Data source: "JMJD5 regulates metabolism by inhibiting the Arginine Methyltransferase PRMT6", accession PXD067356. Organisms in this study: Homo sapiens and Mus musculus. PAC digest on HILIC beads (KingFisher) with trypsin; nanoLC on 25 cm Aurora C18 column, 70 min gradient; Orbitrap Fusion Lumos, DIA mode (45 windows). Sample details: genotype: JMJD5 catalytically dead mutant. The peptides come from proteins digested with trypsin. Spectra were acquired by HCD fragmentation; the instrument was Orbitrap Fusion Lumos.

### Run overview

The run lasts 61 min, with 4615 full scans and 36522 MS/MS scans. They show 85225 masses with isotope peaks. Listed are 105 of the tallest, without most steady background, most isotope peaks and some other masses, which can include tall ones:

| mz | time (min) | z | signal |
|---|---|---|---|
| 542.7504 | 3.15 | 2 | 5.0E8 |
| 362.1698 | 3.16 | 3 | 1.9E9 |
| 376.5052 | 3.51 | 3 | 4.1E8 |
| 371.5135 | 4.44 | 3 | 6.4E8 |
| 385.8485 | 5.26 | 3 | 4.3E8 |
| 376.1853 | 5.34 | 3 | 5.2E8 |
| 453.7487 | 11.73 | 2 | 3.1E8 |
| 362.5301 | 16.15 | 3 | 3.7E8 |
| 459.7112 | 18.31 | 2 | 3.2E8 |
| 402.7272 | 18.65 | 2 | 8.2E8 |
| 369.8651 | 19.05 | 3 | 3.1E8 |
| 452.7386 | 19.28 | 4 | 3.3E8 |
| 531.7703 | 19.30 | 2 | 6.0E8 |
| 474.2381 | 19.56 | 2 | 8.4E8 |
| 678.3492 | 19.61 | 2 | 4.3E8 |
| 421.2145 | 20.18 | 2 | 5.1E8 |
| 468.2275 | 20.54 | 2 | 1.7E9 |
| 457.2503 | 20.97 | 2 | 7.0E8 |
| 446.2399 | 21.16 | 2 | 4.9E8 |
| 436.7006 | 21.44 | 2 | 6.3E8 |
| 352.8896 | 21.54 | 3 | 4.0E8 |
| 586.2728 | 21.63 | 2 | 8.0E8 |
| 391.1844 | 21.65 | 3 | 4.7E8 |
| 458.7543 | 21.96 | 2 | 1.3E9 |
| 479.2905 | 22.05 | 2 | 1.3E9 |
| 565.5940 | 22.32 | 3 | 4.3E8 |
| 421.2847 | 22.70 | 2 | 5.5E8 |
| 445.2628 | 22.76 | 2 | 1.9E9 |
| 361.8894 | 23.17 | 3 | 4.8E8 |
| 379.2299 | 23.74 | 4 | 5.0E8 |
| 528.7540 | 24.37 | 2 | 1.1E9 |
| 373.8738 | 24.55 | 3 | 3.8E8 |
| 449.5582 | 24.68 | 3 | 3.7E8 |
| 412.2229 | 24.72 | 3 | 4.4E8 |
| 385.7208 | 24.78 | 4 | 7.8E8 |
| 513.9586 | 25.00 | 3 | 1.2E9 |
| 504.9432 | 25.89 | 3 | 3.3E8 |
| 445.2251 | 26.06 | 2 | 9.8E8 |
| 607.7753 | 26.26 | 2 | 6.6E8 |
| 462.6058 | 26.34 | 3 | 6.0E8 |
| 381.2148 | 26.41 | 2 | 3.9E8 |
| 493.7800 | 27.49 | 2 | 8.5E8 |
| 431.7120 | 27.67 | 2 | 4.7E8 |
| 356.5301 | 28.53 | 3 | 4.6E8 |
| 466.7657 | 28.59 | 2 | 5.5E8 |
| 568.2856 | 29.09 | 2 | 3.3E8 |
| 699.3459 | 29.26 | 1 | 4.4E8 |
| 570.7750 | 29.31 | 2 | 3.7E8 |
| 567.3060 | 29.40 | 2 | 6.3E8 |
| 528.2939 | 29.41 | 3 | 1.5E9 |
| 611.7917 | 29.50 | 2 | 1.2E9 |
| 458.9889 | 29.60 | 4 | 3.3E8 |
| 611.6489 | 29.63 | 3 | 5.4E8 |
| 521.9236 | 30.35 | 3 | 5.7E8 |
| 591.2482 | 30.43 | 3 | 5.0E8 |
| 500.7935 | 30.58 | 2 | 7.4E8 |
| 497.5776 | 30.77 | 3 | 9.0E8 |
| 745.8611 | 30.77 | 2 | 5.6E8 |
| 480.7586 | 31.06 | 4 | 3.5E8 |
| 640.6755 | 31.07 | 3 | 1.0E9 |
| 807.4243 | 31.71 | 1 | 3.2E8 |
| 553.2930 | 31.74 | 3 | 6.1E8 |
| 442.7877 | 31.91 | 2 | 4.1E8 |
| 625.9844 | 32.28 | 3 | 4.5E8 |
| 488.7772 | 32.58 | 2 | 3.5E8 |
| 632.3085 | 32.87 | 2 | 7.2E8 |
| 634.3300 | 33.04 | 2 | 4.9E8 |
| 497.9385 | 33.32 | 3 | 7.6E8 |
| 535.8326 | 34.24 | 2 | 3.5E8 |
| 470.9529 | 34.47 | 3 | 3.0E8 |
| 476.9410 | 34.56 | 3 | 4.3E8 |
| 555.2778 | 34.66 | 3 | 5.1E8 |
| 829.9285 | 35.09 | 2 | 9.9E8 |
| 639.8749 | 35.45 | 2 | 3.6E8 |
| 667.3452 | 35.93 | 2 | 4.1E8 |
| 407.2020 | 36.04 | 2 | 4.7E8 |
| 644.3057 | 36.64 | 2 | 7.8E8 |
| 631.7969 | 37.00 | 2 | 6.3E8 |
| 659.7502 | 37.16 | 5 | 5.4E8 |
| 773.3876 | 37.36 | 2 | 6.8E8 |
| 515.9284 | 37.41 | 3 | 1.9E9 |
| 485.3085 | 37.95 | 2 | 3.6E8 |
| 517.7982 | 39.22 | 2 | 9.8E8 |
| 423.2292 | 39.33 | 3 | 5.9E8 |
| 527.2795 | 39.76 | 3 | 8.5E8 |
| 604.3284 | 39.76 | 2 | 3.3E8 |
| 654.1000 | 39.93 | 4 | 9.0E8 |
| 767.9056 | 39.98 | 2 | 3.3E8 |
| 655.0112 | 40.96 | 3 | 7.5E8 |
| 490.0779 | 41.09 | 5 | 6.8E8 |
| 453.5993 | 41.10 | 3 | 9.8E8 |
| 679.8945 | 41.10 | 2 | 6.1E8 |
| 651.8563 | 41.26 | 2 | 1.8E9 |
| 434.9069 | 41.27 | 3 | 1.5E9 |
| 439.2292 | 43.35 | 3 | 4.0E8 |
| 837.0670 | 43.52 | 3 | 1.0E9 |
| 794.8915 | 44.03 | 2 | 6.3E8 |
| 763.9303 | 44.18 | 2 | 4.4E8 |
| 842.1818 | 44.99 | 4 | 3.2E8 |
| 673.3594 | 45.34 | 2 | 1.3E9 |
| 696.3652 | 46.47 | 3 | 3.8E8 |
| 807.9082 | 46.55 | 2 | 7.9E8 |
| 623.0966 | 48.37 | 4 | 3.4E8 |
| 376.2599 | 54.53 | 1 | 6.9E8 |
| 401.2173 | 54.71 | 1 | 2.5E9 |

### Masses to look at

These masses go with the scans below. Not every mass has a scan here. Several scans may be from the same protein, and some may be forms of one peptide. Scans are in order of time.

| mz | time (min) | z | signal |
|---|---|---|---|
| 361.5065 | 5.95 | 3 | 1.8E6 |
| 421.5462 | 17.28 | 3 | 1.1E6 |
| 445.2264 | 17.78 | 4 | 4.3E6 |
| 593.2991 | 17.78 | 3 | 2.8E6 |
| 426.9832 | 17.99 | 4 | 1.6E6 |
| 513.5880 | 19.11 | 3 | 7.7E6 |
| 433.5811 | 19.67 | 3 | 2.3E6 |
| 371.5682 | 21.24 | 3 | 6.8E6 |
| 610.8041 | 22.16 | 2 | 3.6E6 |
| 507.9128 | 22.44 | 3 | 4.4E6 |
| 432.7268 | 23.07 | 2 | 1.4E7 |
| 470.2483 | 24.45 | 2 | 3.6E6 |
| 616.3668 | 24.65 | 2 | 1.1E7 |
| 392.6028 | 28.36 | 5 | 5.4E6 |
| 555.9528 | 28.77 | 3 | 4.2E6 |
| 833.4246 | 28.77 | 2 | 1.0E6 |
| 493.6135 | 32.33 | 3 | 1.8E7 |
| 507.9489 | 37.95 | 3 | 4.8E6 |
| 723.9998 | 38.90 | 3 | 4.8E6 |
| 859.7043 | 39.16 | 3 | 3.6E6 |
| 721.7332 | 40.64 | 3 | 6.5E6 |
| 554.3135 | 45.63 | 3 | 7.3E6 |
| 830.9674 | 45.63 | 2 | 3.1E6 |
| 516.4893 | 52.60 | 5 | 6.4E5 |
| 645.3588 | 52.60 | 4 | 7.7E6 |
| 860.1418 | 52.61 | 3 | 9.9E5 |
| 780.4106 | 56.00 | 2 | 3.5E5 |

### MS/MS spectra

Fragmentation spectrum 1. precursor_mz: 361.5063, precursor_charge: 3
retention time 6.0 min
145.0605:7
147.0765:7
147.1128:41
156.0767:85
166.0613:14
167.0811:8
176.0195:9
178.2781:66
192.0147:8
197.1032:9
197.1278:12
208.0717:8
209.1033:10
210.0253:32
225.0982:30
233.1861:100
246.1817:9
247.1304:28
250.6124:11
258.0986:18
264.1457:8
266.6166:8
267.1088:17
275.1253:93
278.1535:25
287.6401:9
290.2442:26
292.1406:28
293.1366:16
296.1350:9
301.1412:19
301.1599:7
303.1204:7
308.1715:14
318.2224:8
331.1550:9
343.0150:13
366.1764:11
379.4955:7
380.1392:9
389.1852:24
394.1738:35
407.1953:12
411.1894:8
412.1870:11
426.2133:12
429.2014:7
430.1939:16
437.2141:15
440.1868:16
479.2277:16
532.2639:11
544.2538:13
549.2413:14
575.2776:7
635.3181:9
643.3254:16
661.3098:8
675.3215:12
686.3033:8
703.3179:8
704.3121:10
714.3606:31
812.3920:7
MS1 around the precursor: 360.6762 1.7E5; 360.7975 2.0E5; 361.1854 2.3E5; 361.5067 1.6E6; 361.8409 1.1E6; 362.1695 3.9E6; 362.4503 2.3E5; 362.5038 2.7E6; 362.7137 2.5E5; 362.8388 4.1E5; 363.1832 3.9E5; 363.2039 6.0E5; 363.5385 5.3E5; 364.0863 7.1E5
What it could be:
  GSSHAVHEMK	very high
Protein: Coiled-coil domain-containing protein 138 (CCDC138, Q96M89)
Annotated peaks: 147.1128 -> y1, 394.1738 -> b8-H2O 2+, 714.3606 -> y6, 278.1535 -> y2, 389.1852 -> y3-H2O, 643.3254 -> y5, 440.1868 -> b5, 544.2538 -> y4, 407.1953 -> y3, 426.2133 -> y7 2+, 145.0605 -> b2

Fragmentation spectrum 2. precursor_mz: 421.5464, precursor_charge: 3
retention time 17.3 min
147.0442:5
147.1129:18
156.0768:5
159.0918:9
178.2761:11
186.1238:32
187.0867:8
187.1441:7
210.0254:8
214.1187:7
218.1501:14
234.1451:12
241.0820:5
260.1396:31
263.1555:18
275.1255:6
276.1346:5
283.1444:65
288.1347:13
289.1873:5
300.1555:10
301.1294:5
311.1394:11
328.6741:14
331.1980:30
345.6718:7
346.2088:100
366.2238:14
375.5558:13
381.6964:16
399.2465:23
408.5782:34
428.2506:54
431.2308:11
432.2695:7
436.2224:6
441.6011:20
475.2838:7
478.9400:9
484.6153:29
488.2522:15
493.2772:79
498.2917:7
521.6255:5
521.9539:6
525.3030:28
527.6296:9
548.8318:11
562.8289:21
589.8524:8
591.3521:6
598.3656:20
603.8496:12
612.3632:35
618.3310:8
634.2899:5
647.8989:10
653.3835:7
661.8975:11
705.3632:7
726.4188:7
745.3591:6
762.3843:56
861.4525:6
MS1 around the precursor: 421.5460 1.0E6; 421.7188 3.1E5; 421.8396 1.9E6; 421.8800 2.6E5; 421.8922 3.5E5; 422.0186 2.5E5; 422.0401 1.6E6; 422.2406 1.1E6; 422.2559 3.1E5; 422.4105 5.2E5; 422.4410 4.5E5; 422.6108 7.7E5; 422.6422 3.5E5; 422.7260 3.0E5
What it could be:
  TWNVGSSNRNK	very high
Protein: Phosphatidylinositol 3-kinase regulatory subunit alpha (PIK3R1, P27986)
Annotated peaks: 762.3843 -> y7, 260.1396 -> a2, 399.2465 -> y3-H2O, 147.1129 -> y1, 381.6964 -> y7 2+, 488.2522 -> y9 2+, 288.1347 -> b2, 431.2308 -> y8 2+, 159.0918 -> immonium W, 618.3310 -> y5, 705.3632 -> y6, 745.3591 -> y7-NH3, 861.4525 -> y8

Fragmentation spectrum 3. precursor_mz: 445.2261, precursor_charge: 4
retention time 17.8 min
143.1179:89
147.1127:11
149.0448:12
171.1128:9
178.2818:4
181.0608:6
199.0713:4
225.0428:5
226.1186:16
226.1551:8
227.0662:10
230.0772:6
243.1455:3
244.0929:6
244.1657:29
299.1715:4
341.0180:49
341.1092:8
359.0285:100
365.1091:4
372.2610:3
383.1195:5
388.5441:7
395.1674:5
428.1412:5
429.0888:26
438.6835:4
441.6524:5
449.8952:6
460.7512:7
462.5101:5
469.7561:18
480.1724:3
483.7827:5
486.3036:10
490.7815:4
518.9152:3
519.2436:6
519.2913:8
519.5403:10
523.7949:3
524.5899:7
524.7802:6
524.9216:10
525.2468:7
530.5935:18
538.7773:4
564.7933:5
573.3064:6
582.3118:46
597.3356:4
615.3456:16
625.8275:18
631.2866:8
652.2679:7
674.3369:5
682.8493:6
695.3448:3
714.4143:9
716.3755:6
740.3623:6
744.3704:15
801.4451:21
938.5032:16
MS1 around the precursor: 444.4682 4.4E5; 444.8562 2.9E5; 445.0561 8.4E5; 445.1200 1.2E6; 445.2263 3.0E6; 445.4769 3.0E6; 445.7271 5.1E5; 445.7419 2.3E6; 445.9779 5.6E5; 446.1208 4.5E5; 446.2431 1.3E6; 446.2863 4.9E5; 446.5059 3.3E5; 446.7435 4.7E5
What it could be:
  GIQDNSPQHSVENKPK	very high
Protein: Coiled-coil domain-containing protein 138 (CCDC138, Q96M89)
Annotated peaks: 143.1179 -> a2, 582.3118 -> y10 2+, 244.1657 -> y2, 801.4451 -> y7, 469.7561 -> y8 2+, 625.8275 -> y11 2+, 938.5032 -> y8, 615.3456 -> y5, 226.1186 -> internal PQ, 147.1127 -> y1, 486.3036 -> y4, 714.4143 -> y6, 171.1128 -> b2, 226.1551 -> y2-H2O, 388.5441 -> y10 3+, 460.7512 -> y8-H2O 2+, 573.3064 -> y10-H2O 2+, 244.0929 -> internal QD, 682.8493 -> y12 2+, 524.7802 -> y9-H2O 2+, 230.0772 -> internal DN, 740.3623 -> y13 2+, 674.3369 -> y12-NH3 2+, 299.1715 -> b3, 597.3356 -> y5-H2O, 372.2610 -> y3, 243.1455 -> internal NK

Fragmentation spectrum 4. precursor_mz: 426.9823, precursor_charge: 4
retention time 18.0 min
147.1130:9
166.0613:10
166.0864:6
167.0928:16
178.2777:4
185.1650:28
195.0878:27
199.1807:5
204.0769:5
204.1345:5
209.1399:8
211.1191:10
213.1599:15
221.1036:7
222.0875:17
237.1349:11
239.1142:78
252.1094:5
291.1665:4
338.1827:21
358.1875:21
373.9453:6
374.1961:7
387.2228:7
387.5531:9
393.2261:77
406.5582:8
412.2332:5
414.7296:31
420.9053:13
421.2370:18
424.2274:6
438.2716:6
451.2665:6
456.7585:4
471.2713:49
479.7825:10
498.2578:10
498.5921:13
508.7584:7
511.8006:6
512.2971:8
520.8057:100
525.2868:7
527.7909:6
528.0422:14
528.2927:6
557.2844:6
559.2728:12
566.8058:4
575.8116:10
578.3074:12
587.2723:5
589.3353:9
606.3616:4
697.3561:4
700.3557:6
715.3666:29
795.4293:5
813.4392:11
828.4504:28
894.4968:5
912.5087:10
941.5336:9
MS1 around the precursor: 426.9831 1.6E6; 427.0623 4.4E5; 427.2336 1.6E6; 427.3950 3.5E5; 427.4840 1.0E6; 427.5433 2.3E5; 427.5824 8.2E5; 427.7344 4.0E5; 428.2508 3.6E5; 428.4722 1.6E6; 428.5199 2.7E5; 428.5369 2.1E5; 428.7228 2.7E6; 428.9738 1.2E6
What it could be:
  LVHNKPPTMKPEGEK	high
Protein: Cysteine-rich protein 2-binding protein (KAT14, Q9H8E8)
Annotated peaks: 185.1650 -> a2, 167.0928 -> y3 2+, 213.1599 -> b2, 498.5921 -> y13 3+ isotope, 559.2728 -> y5, 498.2578 -> y13 3+, 147.1130 -> y1, 508.7584 -> y9 2+, 374.1961 -> y13 4+ isotope, 557.2844 -> y10 2+, 373.9453 -> y13 4+
Apparently also in the isolation window: THVLLHRMSGK (3+, m/z 426.91): 204.1345 -> y2, 239.1142 -> b2, 291.1665 -> y3, 338.1827 -> b3, 451.2665 -> b4, 578.3074 -> y5, 715.3666 -> y6, 828.4504 -> y7, 941.5336 -> y8

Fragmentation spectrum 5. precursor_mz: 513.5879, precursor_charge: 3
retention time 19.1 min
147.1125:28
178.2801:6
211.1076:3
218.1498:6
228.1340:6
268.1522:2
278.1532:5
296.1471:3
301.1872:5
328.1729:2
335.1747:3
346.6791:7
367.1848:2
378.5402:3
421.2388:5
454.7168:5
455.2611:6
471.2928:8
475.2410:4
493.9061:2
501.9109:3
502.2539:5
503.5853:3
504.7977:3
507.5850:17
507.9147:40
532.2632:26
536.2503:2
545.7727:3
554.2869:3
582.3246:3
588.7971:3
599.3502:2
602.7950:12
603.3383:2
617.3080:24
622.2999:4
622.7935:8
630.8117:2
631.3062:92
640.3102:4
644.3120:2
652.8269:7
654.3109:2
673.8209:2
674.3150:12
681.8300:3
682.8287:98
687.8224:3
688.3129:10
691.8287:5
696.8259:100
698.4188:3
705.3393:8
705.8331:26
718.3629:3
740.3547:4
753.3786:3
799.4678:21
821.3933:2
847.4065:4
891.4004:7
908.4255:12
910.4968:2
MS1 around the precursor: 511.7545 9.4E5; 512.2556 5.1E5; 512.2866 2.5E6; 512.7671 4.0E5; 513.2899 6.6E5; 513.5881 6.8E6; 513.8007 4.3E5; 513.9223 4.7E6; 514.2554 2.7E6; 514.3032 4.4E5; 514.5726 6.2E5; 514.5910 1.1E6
What it could be:
  RNGFGVSERSNGMK	very high
Protein: Junctophilin-1 (JPH1, Q9HDC5)
Annotated peaks: 696.8259 -> b13 2+, 682.8287 -> y13-H2O 2+, 631.3062 -> b12 2+, 507.9147 -> parent-NH3 3+, 147.1125 -> y1, 532.2632 -> b5, 507.5850 -> parent-H2O 3+, 602.7950 -> b11 2+, 908.4255 -> y8, 688.3129 -> b13-NH3 2+, 622.7935 -> b12-NH3 2+, 346.6791 -> y6 2+, 891.4004 -> y8-NH3, 454.7168 -> y8 2+, 278.1532 -> y2, 502.2539 -> b9 2+, 691.8287 -> y13 2+, 847.4065 -> b8, 622.2999 -> b12-H2O 2+, 475.2410 -> b4, 335.1747 -> y3, 687.8224 -> b13-H2O 2+, 545.7727 -> b10 2+, 718.3629 -> b7, 536.2503 -> y5, 821.3933 -> y7, 328.1729 -> b3

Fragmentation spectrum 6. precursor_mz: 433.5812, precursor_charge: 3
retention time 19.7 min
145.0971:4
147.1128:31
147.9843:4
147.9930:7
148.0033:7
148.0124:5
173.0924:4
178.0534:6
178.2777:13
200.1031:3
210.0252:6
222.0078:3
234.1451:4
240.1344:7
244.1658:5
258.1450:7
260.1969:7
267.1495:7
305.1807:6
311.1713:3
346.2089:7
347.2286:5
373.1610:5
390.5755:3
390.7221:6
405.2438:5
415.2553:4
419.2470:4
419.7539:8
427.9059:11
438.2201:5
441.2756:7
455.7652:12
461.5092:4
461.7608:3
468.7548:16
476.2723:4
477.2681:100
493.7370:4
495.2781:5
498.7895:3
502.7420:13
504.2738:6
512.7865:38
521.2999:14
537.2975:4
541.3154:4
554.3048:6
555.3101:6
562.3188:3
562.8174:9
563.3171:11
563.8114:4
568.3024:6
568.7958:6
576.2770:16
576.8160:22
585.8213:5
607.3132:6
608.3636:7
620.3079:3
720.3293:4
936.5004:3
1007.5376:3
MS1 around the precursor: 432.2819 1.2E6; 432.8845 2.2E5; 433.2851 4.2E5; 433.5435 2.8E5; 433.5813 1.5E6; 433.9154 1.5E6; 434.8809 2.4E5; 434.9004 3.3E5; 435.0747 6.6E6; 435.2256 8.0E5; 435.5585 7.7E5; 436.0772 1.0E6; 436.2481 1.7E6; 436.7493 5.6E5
What it could be:
  [+43.0058]-RGRVLVNDAQK	very low
Protein: Transcription intermediary factor 1-beta (TRIM28, Q13263), if the peptide is right
Annotated peaks: 477.2681 -> b8 2+, 512.7865 -> b9 2+, 147.1128 -> y1, 576.8160 -> b10 2+, 468.7548 -> b8-NH3 2+, 427.9059 -> parent-NH3 3+, 419.7539 -> b7 2+, 346.2089 -> y3, 258.1450 -> y2-NH3, 608.3636 -> b5-NH3, 504.2738 -> b9-NH3 2+, 568.3024 -> b10-NH3 2+, 495.2781 -> b4-NH3, 541.3154 -> y10-H2O 2+, 936.5004 -> b8-NH3, 1007.5376 -> b9-NH3, 200.1031 -> internal AQ

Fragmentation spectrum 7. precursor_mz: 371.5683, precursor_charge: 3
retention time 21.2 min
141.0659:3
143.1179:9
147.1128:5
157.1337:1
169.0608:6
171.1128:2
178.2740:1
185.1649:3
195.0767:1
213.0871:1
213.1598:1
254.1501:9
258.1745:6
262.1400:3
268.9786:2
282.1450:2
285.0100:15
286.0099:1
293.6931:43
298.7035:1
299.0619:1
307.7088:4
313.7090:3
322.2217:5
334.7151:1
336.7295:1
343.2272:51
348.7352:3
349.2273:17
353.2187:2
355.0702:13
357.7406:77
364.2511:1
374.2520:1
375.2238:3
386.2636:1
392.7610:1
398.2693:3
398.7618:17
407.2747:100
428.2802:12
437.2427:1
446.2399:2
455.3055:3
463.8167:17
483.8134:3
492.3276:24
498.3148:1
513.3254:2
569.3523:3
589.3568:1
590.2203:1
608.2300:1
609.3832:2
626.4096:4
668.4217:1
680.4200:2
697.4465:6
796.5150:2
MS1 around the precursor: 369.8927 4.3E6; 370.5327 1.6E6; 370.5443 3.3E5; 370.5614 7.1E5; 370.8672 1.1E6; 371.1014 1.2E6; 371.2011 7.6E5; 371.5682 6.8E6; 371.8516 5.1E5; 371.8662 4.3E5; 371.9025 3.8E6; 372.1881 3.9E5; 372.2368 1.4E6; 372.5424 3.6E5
What it could be:
  EGIVALRRAK	very high
Protein: T-complex protein 1 subunit zeta (CCT6A, P40227)
Annotated peaks: 407.2747 -> y7 2+, 357.7406 -> y6 2+, 492.3276 -> y9 2+, 463.8167 -> y8 2+, 349.2273 -> y6-NH3 2+, 398.7618 -> y7-NH3 2+, 143.1179 -> internal GI-CO, 697.4465 -> y6-NH3, 169.0608 -> b2-H2O, 322.2217 -> y5 2+, 147.1128 -> y1, 626.4096 -> y5-NH3, 185.1649 -> internal IV-CO, 483.8134 -> y9-NH3 2+, 455.3055 -> y8-NH3 2+, 313.7090 -> y5-NH3 2+, 171.1128 -> internal GI, 796.5150 -> y7-NH3, 513.3254 -> y4-NH3, 282.1450 -> b3-H2O, 374.2520 -> y3, 213.1598 -> internal IV

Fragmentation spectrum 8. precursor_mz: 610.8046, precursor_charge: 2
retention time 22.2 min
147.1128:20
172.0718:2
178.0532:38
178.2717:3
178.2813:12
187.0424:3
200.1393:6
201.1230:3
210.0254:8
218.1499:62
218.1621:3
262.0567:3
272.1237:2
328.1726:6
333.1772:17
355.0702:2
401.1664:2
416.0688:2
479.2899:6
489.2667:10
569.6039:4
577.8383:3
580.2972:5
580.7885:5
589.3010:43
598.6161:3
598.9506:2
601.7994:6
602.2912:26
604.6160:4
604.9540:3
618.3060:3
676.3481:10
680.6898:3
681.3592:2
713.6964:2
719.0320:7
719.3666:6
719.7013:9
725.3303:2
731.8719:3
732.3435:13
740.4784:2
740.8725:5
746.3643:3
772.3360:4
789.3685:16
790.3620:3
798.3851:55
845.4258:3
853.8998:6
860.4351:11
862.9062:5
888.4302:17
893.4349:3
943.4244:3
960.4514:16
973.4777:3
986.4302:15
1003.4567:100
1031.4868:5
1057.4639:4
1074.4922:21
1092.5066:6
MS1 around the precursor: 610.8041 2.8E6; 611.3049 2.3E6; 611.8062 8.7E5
What it could be:
  [+43.0058]-QRFQEGVDAK	high
Protein: Junctophilin-1 (JPH1, Q9HDC5)
Annotated peaks: 1003.4567 -> b8, 218.1499 -> y2, 602.2912 -> parent-NH3 2+, 1074.4922 -> b9, 147.1128 -> y1, 888.4302 -> b7, 333.1772 -> y3, 789.3685 -> b6, 986.4302 -> b8-NH3, 732.3435 -> b5, 860.4351 -> a7, 489.2667 -> y5, 601.7994 -> parent-H2O 2+, 328.1726 -> b2, 200.1393 -> y2-H2O, 772.3360 -> b6-NH3, 1057.4639 -> b9-NH3, 893.4349 -> y8, 201.1230 -> y2-NH3, 618.3060 -> y6, 746.3643 -> y7, 172.0718 -> b1, 272.1237 -> internal GVD, 401.1664 -> internal EGVD

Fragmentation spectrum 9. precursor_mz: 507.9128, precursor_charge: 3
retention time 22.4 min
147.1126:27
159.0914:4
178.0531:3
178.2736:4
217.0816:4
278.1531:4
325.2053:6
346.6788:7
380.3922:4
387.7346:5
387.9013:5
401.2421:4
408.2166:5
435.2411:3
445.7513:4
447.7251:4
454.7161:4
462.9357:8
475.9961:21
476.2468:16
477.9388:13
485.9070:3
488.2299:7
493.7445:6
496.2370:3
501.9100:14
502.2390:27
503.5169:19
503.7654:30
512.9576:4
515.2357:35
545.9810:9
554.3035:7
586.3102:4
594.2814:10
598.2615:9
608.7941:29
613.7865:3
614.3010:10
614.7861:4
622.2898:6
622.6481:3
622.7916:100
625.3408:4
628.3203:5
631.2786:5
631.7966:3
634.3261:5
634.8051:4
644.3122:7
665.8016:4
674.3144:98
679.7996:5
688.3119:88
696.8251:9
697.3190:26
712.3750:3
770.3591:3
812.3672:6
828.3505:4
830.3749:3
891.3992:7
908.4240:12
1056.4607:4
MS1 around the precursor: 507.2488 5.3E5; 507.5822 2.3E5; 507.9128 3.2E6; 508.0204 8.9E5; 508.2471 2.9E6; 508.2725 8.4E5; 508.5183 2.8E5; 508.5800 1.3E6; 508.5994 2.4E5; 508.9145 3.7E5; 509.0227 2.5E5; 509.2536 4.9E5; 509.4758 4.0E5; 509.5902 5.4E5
Relative to scan 5, this peptide measures about 17.03 Da lighter. The peaks in common include that scan's y1, y2, y6 2+, y8 and y8 2+. Shifted by that mass, divided by the ion's charge: that scan's b5 to 515.2357, b8 to 830.3749, b9 2+ to 493.7445, b11 2+ to 594.2814, b12 2+ to 622.7916.
What it could be:
  RN[-17.0265]GFGVSERSNGMK	moderate
Protein: Junctophilin-1 (JPH1, Q9HDC5), if the peptide is right
Annotated peaks: 622.7916 -> b12 2+, 674.3144 -> y13-H2O 2+, 688.3119 -> b13 2+, 515.2357 -> b5, 147.1126 -> y1, 502.2390 -> parent-NH3 3+, 501.9100 -> parent-H2O 3+, 908.4240 -> y8, 614.3010 -> b6, 594.2814 -> b11 2+, 891.3992 -> y8-NH3, 346.6788 -> y6 2+, 812.3672 -> b8-H2O, 493.7445 -> b9 2+, 679.7996 -> b13-NH3 2+, 278.1531 -> y2, 454.7161 -> y8 2+, 586.3102 -> a6, 217.0816 -> internal SE, 634.8051 -> y12 2+, 613.7865 -> b12-H2O 2+, 830.3749 -> b8

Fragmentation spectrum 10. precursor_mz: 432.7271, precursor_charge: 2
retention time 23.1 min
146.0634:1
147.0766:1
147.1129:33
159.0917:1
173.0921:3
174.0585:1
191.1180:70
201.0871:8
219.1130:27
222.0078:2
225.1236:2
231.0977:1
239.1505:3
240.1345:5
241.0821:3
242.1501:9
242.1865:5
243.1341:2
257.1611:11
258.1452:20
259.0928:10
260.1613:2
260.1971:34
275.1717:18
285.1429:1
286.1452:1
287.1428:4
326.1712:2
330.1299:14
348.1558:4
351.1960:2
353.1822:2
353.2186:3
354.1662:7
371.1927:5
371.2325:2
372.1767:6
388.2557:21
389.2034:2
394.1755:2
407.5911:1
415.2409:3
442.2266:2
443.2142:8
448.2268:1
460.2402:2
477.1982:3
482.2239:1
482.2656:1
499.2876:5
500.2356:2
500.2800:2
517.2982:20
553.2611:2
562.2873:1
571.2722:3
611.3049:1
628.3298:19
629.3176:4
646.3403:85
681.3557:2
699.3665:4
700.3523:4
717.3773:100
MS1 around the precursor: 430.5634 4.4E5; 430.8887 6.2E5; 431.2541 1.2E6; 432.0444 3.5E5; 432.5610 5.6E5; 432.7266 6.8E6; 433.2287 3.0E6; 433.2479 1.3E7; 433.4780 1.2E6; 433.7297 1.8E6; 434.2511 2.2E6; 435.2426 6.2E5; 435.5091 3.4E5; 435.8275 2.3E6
What it could be:
  FAEELQK	very high
Protein: Coiled-coil domain-containing protein 138 (CCDC138, Q96M89) (or a close relative)
Annotated peaks: 717.3773 -> y6, 646.3403 -> y5, 191.1180 -> a2, 147.1129 -> y1, 219.1130 -> b2, 388.2557 -> y3, 517.2982 -> y4, 258.1452 -> y2-NH3, 628.3298 -> y5-H2O, 275.1717 -> y2, 330.1299 -> internal AEE, 257.1611 -> y2-H2O, 259.0928 -> internal EE, 242.1501 -> internal LQ, 443.2142 -> internal AEEL, 201.0871 -> internal AE, 354.1662 -> internal EEL-H2O, 372.1767 -> internal EEL, 499.2876 -> y4-H2O, 371.1927 -> internal ELQ, 629.3176 -> y5-NH3, 700.3523 -> y6-NH3, 348.1558 -> b3, 699.3665 -> y6-H2O, 477.1982 -> b4, 173.0921 -> internal AE-CO, 241.0821 -> internal EE-H2O, 500.2356 -> internal EELQ, 225.1236 -> internal EL-H2O, 243.1341 -> internal EL, 353.1822 -> internal ELQ-H2O, 371.2325 -> y3-NH3, 231.0977 -> internal EE-CO

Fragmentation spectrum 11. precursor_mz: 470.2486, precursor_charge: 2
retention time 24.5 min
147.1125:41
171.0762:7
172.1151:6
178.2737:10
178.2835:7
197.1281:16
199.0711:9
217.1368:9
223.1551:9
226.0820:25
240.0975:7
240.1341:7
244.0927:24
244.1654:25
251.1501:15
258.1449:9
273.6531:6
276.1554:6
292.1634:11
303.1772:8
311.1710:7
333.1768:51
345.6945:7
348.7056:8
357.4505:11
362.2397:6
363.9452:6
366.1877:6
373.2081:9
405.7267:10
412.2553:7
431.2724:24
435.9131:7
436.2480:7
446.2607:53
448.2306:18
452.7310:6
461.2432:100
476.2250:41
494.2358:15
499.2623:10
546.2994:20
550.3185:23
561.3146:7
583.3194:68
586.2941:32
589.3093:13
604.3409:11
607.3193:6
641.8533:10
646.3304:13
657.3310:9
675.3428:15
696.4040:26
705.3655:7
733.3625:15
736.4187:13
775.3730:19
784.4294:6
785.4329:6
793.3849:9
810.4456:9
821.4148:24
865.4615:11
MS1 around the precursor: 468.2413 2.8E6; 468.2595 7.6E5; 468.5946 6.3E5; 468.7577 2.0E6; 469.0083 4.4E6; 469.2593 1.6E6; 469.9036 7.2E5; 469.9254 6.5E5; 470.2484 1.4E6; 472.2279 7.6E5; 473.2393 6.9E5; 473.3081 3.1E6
What it could be:
  NEIHALDK	low
  ENIHALDK	very low
  NEIHLADK	very low
Protein: Probable oxidoreductase PXDNL (PXDNL, A1KZ92), if the peptide is right
Annotated peaks for the first candidate: 461.2432 -> parent-H2O 2+, 583.3194 -> y5, 446.2607 -> y4, 147.1125 -> y1, 476.2250 -> b4-H2O, 696.4040 -> y6, 226.0820 -> b2-H2O, 244.0927 -> b2, 775.3730 -> b7-H2O, 251.1501 -> internal IH, 494.2358 -> b4, 292.1634 -> y5 2+, 793.3849 -> b7, 223.1551 -> internal IH-CO, 348.7056 -> y6 2+
Apparently also in the isolation window: QISTLESVSTSKK (3+, m/z 469.93): 362.2397 -> y3, 550.3185 -> y5, 736.4187 -> y7, 865.4615 -> y8

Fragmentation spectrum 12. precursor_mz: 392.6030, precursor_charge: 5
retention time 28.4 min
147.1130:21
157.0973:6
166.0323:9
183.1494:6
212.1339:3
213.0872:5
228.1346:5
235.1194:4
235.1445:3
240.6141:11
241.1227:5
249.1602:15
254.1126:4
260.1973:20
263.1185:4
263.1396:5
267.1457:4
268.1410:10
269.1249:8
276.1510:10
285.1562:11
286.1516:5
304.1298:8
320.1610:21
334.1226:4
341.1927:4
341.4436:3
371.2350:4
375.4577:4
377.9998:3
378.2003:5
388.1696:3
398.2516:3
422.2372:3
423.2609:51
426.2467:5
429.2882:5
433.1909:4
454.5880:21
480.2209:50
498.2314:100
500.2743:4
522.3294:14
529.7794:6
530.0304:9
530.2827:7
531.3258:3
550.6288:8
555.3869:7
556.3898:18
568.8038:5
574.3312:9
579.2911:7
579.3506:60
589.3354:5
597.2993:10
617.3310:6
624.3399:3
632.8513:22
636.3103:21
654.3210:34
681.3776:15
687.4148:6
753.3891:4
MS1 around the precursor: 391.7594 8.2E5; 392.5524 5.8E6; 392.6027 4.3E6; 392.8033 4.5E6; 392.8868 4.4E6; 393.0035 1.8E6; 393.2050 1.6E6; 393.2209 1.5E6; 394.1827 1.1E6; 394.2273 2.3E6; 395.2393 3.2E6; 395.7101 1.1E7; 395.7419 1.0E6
What it could be: unassigned

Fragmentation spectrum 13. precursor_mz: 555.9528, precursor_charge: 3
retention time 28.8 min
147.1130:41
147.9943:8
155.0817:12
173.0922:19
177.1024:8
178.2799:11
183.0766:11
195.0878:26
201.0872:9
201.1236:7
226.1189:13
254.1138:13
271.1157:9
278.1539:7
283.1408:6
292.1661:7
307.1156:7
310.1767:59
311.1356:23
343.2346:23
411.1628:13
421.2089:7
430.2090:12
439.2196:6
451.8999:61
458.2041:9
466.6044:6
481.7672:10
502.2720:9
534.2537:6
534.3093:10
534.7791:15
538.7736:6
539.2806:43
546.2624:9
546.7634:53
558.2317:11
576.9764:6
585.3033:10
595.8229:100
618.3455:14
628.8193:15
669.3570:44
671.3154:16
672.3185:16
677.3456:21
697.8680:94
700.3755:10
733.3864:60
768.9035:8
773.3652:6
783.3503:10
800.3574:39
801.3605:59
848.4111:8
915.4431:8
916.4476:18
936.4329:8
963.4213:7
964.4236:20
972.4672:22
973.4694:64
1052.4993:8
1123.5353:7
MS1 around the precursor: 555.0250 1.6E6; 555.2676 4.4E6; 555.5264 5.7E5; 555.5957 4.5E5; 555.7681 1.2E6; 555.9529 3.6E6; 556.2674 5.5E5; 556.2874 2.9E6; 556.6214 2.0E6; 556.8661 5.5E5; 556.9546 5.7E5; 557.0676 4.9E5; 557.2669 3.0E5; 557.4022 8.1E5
What it could be:
  EAAGFLDRSTSSTPVK	very high
Protein: Cysteine-rich protein 2-binding protein (KAT14, Q9H8E8)
Annotated peaks: 595.8229 -> y11 2+, 697.8680 -> y13 2+, 733.3864 -> y14 2+, 669.3570 -> y12 2+, 539.2806 -> y10 2+, 147.1130 -> y1, 311.1356 -> b4-H2O, 343.2346 -> y3, 173.0922 -> a2, 618.3455 -> y6, 254.1138 -> b3-H2O, 183.0766 -> b2-H2O, 481.7672 -> y9 2+, 201.0872 -> b2, 458.2041 -> b5-H2O, 768.9035 -> y15 2+

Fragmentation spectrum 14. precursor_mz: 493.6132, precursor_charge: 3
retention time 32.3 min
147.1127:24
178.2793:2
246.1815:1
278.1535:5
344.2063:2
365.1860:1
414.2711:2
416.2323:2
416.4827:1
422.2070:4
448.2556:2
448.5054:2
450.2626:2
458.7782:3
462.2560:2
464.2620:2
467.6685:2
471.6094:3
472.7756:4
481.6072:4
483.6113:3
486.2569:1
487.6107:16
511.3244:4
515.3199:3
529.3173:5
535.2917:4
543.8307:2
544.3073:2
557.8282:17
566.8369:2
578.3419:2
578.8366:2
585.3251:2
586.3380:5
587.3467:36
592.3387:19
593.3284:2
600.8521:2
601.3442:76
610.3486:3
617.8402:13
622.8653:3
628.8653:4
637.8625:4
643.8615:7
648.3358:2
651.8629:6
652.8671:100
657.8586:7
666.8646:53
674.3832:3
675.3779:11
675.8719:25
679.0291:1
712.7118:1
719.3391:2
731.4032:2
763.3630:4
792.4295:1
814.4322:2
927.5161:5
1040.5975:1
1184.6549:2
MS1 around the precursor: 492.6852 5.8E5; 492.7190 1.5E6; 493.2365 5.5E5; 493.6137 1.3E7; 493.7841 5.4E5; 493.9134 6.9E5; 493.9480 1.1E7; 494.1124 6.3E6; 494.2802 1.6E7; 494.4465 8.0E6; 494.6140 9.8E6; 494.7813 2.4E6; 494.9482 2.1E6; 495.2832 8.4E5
What it could be:
  GGLFRRGSLLGSMK	very high
Protein: Junctophilin-1 (JPH1, Q9HDC5)
Annotated peaks: 601.3442 -> b12 2+, 666.8646 -> b13 2+, 147.1127 -> y1, 592.3387 -> b12-H2O 2+, 557.8282 -> b11 2+, 487.6107 -> parent-H2O 3+, 617.8402 -> y11-NH3 2+, 657.8586 -> b13-H2O 2+, 278.1535 -> y2, 529.3173 -> b10 2+, 927.5161 -> b9-NH3, 422.2070 -> y4, 472.7756 -> b9 2+, 535.2917 -> y5, 674.3832 -> y12-NH3 2+, 416.2323 -> b8 2+, 1184.6549 -> b12-NH3, 344.2063 -> b6 2+, 814.4322 -> b8-NH3, 544.3073 -> y10-NH3 2+, 464.2620 -> b9-NH3 2+, 365.1860 -> y3, 792.4295 -> y8, 1040.5975 -> b10-NH3

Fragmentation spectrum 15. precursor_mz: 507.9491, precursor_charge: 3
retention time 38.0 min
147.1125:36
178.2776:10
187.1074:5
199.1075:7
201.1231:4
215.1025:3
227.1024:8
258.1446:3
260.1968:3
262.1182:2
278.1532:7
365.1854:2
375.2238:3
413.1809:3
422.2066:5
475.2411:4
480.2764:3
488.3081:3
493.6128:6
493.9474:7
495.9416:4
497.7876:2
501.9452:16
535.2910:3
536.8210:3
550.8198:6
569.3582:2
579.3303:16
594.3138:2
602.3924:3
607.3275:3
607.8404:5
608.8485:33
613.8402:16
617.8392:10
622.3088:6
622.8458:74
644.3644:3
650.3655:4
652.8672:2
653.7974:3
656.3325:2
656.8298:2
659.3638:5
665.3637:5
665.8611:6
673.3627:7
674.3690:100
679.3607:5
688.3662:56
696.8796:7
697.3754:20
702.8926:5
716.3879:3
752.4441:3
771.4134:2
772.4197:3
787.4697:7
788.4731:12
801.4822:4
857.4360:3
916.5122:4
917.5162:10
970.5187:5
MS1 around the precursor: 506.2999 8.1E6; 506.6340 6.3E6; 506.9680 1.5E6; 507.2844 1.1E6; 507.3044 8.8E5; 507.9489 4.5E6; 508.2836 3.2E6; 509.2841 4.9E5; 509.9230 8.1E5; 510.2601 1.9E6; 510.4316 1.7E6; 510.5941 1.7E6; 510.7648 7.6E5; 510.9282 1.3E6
What it could be:
  [+43.0058]-GGLFRRGSLLGSMK	very low
Protein: Junctophilin-1 (JPH1, Q9HDC5), if the peptide is right
Annotated peaks: 622.8458 -> b12 2+, 688.3662 -> b13 2+, 147.1125 -> y1, 579.3303 -> b11 2+, 501.9452 -> parent-H2O 3+, 613.8402 -> b12-H2O 2+, 617.8392 -> y11-NH3 2+, 278.1532 -> y2, 550.8198 -> b10 2+, 679.3607 -> b13-H2O 2+, 970.5187 -> b9-NH3, 702.8926 -> y13-NH3 2+, 422.2066 -> y4, 201.1231 -> internal SL, 258.1446 -> internal GSL, 857.4360 -> b8-NH3, 535.2910 -> y5, 365.1854 -> y3

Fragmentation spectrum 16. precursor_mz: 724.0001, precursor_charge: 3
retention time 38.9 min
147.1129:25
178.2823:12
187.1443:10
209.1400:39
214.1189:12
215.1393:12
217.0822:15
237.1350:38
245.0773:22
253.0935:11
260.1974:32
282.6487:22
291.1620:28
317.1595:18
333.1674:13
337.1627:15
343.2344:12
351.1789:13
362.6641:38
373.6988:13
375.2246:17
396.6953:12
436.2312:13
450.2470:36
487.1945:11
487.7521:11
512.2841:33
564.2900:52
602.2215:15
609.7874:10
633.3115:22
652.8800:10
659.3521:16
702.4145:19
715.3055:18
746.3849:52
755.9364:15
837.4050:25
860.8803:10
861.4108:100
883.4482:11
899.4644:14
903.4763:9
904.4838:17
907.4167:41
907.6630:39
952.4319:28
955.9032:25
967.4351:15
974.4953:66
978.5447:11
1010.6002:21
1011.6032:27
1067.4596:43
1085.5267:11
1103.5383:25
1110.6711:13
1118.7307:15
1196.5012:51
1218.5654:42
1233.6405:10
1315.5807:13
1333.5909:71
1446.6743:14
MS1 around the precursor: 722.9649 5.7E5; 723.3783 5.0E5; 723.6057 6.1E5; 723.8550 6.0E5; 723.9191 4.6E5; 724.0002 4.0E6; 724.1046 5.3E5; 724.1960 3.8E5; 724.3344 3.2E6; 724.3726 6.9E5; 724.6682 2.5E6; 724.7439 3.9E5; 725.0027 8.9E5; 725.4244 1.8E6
What it could be:
  HVNVNC[+57.0215]LDDELDSFHDLK	very high
Protein: Coiled-coil domain-containing protein 138 (CCDC138, Q96M89)
Annotated peaks: 861.4108 -> y7, 1333.5909 -> y11, 974.4953 -> y8, 564.2900 -> b5, 746.3849 -> y6, 1196.5012 -> b10, 1067.4596 -> b9, 1218.5654 -> y10, 209.1400 -> a2, 362.6641 -> b6 2+, 237.1350 -> b2, 450.2470 -> b4, 512.2841 -> y4, 260.1974 -> y2, 952.4319 -> b8, 1103.5383 -> y9, 955.9032 -> b16 2+, 147.1129 -> y1, 837.4050 -> b7, 282.6487 -> b5 2+, 245.0773 -> internal DE, 375.2246 -> y3, 659.3521 -> y5, 217.0822 -> internal DE-CO, 967.4351 -> y16 2+, 1446.6743 -> y12, 373.6988 -> y6 2+, 351.1789 -> b3, 1315.5807 -> y11-H2O, 333.1674 -> b3-H2O, 214.1189 -> internal VN, 487.7521 -> y8 2+, 487.1945 -> internal DSFH, 1085.5267 -> y9-H2O, 253.0935 -> internal HD, 609.7874 -> y10 2+, 860.8803 -> y14 2+

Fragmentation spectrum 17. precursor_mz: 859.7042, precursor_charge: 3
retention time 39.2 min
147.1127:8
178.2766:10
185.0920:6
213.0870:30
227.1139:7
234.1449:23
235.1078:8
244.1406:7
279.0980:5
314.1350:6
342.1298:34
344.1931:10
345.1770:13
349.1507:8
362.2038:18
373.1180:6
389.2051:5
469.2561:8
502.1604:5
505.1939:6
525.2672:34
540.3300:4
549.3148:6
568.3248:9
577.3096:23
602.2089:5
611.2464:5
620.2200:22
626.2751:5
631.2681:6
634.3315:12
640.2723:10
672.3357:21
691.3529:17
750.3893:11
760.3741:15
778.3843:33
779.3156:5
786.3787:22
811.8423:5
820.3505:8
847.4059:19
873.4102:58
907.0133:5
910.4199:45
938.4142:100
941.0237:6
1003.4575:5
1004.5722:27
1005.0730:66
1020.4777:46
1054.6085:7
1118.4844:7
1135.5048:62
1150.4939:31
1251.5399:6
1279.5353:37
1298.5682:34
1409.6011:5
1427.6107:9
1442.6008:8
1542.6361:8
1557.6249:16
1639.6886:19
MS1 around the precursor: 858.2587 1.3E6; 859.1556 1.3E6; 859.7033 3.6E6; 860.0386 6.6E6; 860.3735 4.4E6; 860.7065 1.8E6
What it could be:
  SRYGLGGSC[+57.0215]PDEYDFSNFYQSK	very high
Protein: Coiled-coil domain-containing protein 138 (CCDC138, Q96M89)
Annotated peaks: 938.4142 -> b9, 1135.5048 -> y9, 873.4102 -> y7, 1020.4777 -> y8, 910.4199 -> a9, 1279.5353 -> b12, 342.1298 -> internal PDE, 1298.5682 -> y10, 525.2672 -> y4, 778.3843 -> b8, 1150.4939 -> b11, 213.0870 -> internal PD, 577.3096 -> b5, 234.1449 -> y2, 786.3787 -> y6, 620.2200 -> internal PDEYD, 672.3357 -> y5, 1639.6886 -> y13, 362.2038 -> y3, 691.3529 -> b7, 1557.6249 -> b14, 760.3741 -> b8-H2O, 345.1770 -> y3-NH3, 634.3315 -> b6, 750.3893 -> a8, 344.1931 -> y3-H2O, 640.2723 -> b12 2+, 1427.6107 -> y11, 349.1507 -> internal FSN, 820.3505 -> y13 2+, 235.1078 -> internal FS, 1442.6008 -> b13, 1542.6361 -> y12, 147.1127 -> y1, 1118.4844 -> y9-NH3, 227.1139 -> b2-NH3, 244.1406 -> b2, 505.1939 -> internal PDEY, 1251.5399 -> a12, 549.3148 -> a5, 185.0920 -> internal PD-CO, 373.1180 -> internal C[+57.0215]PD, 631.2681 -> b12-H2O 2+, 811.8423 -> y13-NH3 2+, 502.1604 -> internal C[+57.0215]PDE, 1003.4575 -> y8-NH3, 279.0980 -> internal YD, 1409.6011 -> y11-H2O, 779.3156 -> b14 2+

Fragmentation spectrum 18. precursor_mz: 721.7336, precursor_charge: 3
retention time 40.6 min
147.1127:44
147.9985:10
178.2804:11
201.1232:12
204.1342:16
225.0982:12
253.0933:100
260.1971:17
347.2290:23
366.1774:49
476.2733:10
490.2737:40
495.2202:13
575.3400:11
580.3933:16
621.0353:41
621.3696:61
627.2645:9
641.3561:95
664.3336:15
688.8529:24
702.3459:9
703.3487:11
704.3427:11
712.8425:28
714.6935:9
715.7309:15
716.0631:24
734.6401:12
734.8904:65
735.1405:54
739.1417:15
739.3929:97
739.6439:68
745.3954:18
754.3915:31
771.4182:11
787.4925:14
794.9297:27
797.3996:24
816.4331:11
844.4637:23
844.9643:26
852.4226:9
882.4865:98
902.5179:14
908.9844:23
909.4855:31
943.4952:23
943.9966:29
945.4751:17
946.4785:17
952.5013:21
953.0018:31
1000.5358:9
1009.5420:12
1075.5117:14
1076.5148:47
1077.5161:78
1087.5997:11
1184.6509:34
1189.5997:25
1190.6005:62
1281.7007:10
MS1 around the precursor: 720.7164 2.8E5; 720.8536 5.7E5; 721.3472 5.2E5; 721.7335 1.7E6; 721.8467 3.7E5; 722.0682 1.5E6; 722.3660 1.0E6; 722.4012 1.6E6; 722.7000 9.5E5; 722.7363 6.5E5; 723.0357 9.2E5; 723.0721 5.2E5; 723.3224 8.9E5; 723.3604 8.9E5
What it could be:
  [+42.0106]-MEPRVVKPPGQDLVVESLK	very high
Protein: Coiled-coil domain-containing protein 138 (CCDC138, Q96M89)
Annotated peaks: 882.4865 -> b7, 641.3561 -> y12 2+, 621.3696 -> y17 3+ isotope, 147.1127 -> y1, 621.0353 -> y17 3+, 490.2737 -> b8 2+, 1184.6509 -> y11, 754.3915 -> b6, 909.4855 -> b16 2+ isotope, 953.0018 -> b17 2+ isotope, 943.9966 -> b17-NH3 2+, 794.9297 -> b14 2+, 844.9643 -> b15 2+ isotope, 716.0631 -> parent-NH3 3+, 688.8529 -> b12 2+, 347.2290 -> y3, 908.9844 -> b16 2+, 943.4952 -> b17-H2O 2+, 844.4637 -> b15 2+, 952.5013 -> b17 2+, 745.3954 -> b13 2+, 260.1971 -> y2, 580.3933 -> internal PRVVK, 715.7309 -> parent-H2O 3+, 787.4925 -> y7, 902.5179 -> y8, 495.2202 -> internal PPGQD, 1087.5997 -> y10, 575.3400 -> y5, 1281.7007 -> y12, 476.2733 -> y4, 1000.5358 -> b18-NH3 2+

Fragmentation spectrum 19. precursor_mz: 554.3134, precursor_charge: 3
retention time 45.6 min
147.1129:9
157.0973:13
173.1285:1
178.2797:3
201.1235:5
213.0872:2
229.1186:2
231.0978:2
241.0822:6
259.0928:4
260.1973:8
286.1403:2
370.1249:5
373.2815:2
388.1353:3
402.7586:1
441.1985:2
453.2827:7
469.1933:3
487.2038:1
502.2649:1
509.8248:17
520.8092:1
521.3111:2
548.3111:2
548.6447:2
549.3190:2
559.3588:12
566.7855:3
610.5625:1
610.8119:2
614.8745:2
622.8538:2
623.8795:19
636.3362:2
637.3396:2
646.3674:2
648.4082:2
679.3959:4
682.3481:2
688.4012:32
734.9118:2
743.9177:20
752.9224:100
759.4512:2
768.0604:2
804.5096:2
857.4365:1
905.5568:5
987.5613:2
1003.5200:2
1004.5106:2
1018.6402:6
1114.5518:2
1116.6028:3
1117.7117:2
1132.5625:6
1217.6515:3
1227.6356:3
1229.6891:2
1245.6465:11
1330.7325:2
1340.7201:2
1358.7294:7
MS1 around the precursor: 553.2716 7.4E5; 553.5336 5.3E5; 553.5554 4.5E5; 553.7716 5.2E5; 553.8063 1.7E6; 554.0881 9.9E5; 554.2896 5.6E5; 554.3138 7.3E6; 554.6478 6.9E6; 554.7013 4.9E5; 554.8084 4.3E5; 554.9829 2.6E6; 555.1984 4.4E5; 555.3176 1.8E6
What it could be:
  GVEEEVLTRFQIIK	very high
Protein: Coiled-coil domain-containing protein 138 (CCDC138, Q96M89)
Annotated peaks: 752.9224 -> y12 2+, 688.4012 -> y11 2+, 743.9177 -> y12-H2O 2+, 623.8795 -> y10 2+, 509.8248 -> y8 2+, 157.0973 -> b2, 559.3588 -> y9 2+, 147.1129 -> y1, 260.1973 -> y2, 453.2827 -> y7 2+, 1018.6402 -> y8, 241.0822 -> internal EE-H2O, 905.5568 -> y7, 370.1249 -> internal EEE-H2O, 201.1235 -> internal VE-CO, 259.0928 -> internal EE, 679.3959 -> y11-H2O 2+, 388.1353 -> internal EEE, 231.0978 -> internal EE-CO, 229.1186 -> internal VE, 614.8745 -> y10-H2O 2+, 1117.7117 -> y9, 373.2815 -> y3, 548.6447 -> parent-NH3 3+, 286.1403 -> b3, 548.3111 -> parent-H2O 3+, 648.4082 -> y5, 804.5096 -> y6, 487.2038 -> internal VEEE, 402.7586 -> y6 2+

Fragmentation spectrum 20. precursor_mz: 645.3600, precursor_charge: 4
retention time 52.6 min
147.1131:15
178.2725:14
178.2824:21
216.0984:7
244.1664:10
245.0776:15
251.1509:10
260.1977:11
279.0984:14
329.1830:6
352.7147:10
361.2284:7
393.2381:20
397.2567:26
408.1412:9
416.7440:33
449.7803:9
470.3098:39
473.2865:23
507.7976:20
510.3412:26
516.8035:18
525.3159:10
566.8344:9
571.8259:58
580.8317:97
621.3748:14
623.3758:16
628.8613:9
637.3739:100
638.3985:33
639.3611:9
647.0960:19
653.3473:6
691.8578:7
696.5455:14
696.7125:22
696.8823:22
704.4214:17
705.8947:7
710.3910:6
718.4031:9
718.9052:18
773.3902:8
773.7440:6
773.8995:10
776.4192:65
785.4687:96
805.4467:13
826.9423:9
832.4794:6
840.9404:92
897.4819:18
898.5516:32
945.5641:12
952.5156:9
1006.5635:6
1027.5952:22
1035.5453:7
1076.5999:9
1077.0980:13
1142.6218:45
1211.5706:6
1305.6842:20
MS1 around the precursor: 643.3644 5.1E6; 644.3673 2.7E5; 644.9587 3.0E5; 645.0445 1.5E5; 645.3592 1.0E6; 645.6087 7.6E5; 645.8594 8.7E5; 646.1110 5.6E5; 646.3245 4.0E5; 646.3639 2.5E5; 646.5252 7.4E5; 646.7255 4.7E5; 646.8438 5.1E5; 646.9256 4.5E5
What it could be:
  RSLLPHQISQIYDELFQIHLK	very high
Protein: Coiled-coil domain-containing protein 138 (CCDC138, Q96M89)
Annotated peaks: 637.3739 -> b11 2+, 580.8317 -> b10 2+, 785.4687 -> y6, 840.9404 -> b14 2+, 776.4192 -> b13 2+, 571.8259 -> b10-H2O 2+, 1142.6218 -> y9, 470.3098 -> b4, 416.7440 -> b7 2+, 638.3985 -> y5, 898.5516 -> y7, 397.2567 -> y3, 510.3412 -> y4, 473.2865 -> b8 2+, 1027.5952 -> y8, 507.7976 -> b9-H2O 2+, 1305.6842 -> y10, 393.2381 -> y6 2+, 718.9052 -> b12 2+, 897.4819 -> b15 2+, 516.8035 -> b9 2+, 704.4214 -> b6, 245.0776 -> internal DE, 147.1131 -> y1, 279.0984 -> internal YD, 621.3748 -> y5-NH3, 945.5641 -> b8, 260.1977 -> y2, 251.1509 -> internal IH, 352.7147 -> b6 2+, 408.1412 -> internal YDE, 449.7803 -> y7 2+, 628.8613 -> b11-NH3 2+, 216.0984 -> internal SQ, 832.4794 -> b7, 329.1830 -> internal QIS, 773.7440 -> b19 3+, 653.3473 -> y10 2+, 710.3910 -> b12-NH3 2+

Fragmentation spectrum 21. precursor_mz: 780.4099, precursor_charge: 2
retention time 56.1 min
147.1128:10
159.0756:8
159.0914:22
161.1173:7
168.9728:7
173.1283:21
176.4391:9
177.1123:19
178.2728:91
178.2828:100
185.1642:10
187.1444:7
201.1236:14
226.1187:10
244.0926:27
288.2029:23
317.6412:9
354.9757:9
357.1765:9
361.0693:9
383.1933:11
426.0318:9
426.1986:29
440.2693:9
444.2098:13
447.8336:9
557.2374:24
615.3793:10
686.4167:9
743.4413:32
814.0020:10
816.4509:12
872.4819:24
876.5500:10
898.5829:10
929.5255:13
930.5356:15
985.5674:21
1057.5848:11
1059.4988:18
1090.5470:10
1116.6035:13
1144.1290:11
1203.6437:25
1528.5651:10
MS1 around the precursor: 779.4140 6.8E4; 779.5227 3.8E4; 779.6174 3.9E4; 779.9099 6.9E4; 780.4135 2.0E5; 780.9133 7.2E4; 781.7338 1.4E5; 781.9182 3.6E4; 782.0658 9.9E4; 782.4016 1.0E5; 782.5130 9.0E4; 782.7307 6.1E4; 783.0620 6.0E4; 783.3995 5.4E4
What it could be: unknown

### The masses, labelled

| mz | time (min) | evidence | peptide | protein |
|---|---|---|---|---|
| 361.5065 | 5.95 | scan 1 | GSSHAVHEMK | CCDC138 |
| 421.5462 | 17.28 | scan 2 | TWNVGSSNRNK | PIK3R1 |
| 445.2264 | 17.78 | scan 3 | GIQDNSPQHSVENKPK | CCDC138 |
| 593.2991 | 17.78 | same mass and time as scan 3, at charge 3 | GIQDNSPQHSVENKPK | CCDC138 |
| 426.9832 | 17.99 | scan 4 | LVHNKPPTMKPEGEK | KAT14 |
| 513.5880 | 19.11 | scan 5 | RNGFGVSERSNGMK | JPH1 |
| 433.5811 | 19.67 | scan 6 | [+43.0058]-RGRVLVNDAQK (only a guess) | TRIM28, if the peptide is right |
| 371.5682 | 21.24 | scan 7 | EGIVALRRAK | CCT6A |
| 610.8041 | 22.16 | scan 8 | [+43.0058]-QRFQEGVDAK | JPH1 |
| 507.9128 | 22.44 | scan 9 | RN[-17.0265]GFGVSERSNGMK (uncertain) | JPH1, if the peptide is right |
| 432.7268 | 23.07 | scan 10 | FAEELQK | CCDC138 (or a close relative) |
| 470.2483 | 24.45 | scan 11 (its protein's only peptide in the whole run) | NEIHALDK (uncertain) | PXDNL, if the peptide is right (rests on one peptide) |
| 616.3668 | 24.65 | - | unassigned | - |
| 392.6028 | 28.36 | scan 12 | unassigned | - |
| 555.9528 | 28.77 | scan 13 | EAAGFLDRSTSSTPVK | KAT14 |
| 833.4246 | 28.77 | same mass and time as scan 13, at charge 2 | EAAGFLDRSTSSTPVK | KAT14 |
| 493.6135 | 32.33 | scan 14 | GGLFRRGSLLGSMK | JPH1 |
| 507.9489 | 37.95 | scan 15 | [+43.0058]-GGLFRRGSLLGSMK (only a guess) | JPH1, if the peptide is right |
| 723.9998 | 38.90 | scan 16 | HVNVNC[+57.0215]LDDELDSFHDLK | CCDC138 |
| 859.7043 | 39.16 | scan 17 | SRYGLGGSC[+57.0215]PDEYDFSNFYQSK | CCDC138 |
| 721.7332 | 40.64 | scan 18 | [+42.0106]-MEPRVVKPPGQDLVVESLK | CCDC138 |
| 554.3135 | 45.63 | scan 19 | GVEEEVLTRFQIIK | CCDC138 |
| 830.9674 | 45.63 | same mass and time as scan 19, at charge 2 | GVEEEVLTRFQIIK | CCDC138 |
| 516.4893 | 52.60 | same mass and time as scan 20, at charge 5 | RSLLPHQISQIYDELFQIHLK | CCDC138 |
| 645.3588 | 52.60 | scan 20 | RSLLPHQISQIYDELFQIHLK | CCDC138 |
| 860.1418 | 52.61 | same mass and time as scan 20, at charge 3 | RSLLPHQISQIYDELFQIHLK | CCDC138 |
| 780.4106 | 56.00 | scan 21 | unassigned | - |

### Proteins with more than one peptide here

- Scans 1, 3, 10, 16, 17, 18, 19 and 20: 8 peptides of Coiled-coil domain-containing protein 138 (CCDC138, Q96M89). These scans cover residues 1-41, 84-101, 170-190, 201-207, 231-244, 324-333 and 464-479 of its 665 residues. 1 of the peptides could also come from a close relative.
- Scans 4 and 13: 2 peptides of Cysteine-rich protein 2-binding protein (KAT14, Q9H8E8). These scans cover residues 204-218 and 277-292 of its 782 residues.
- Scans 5, 8 and 14: 3 peptides of Junctophilin-1 (JPH1, Q9HDC5). These scans cover residues 209-222, 290-303 and 426-435 of its 661 residues. Scans 9 and 15 may belong here too.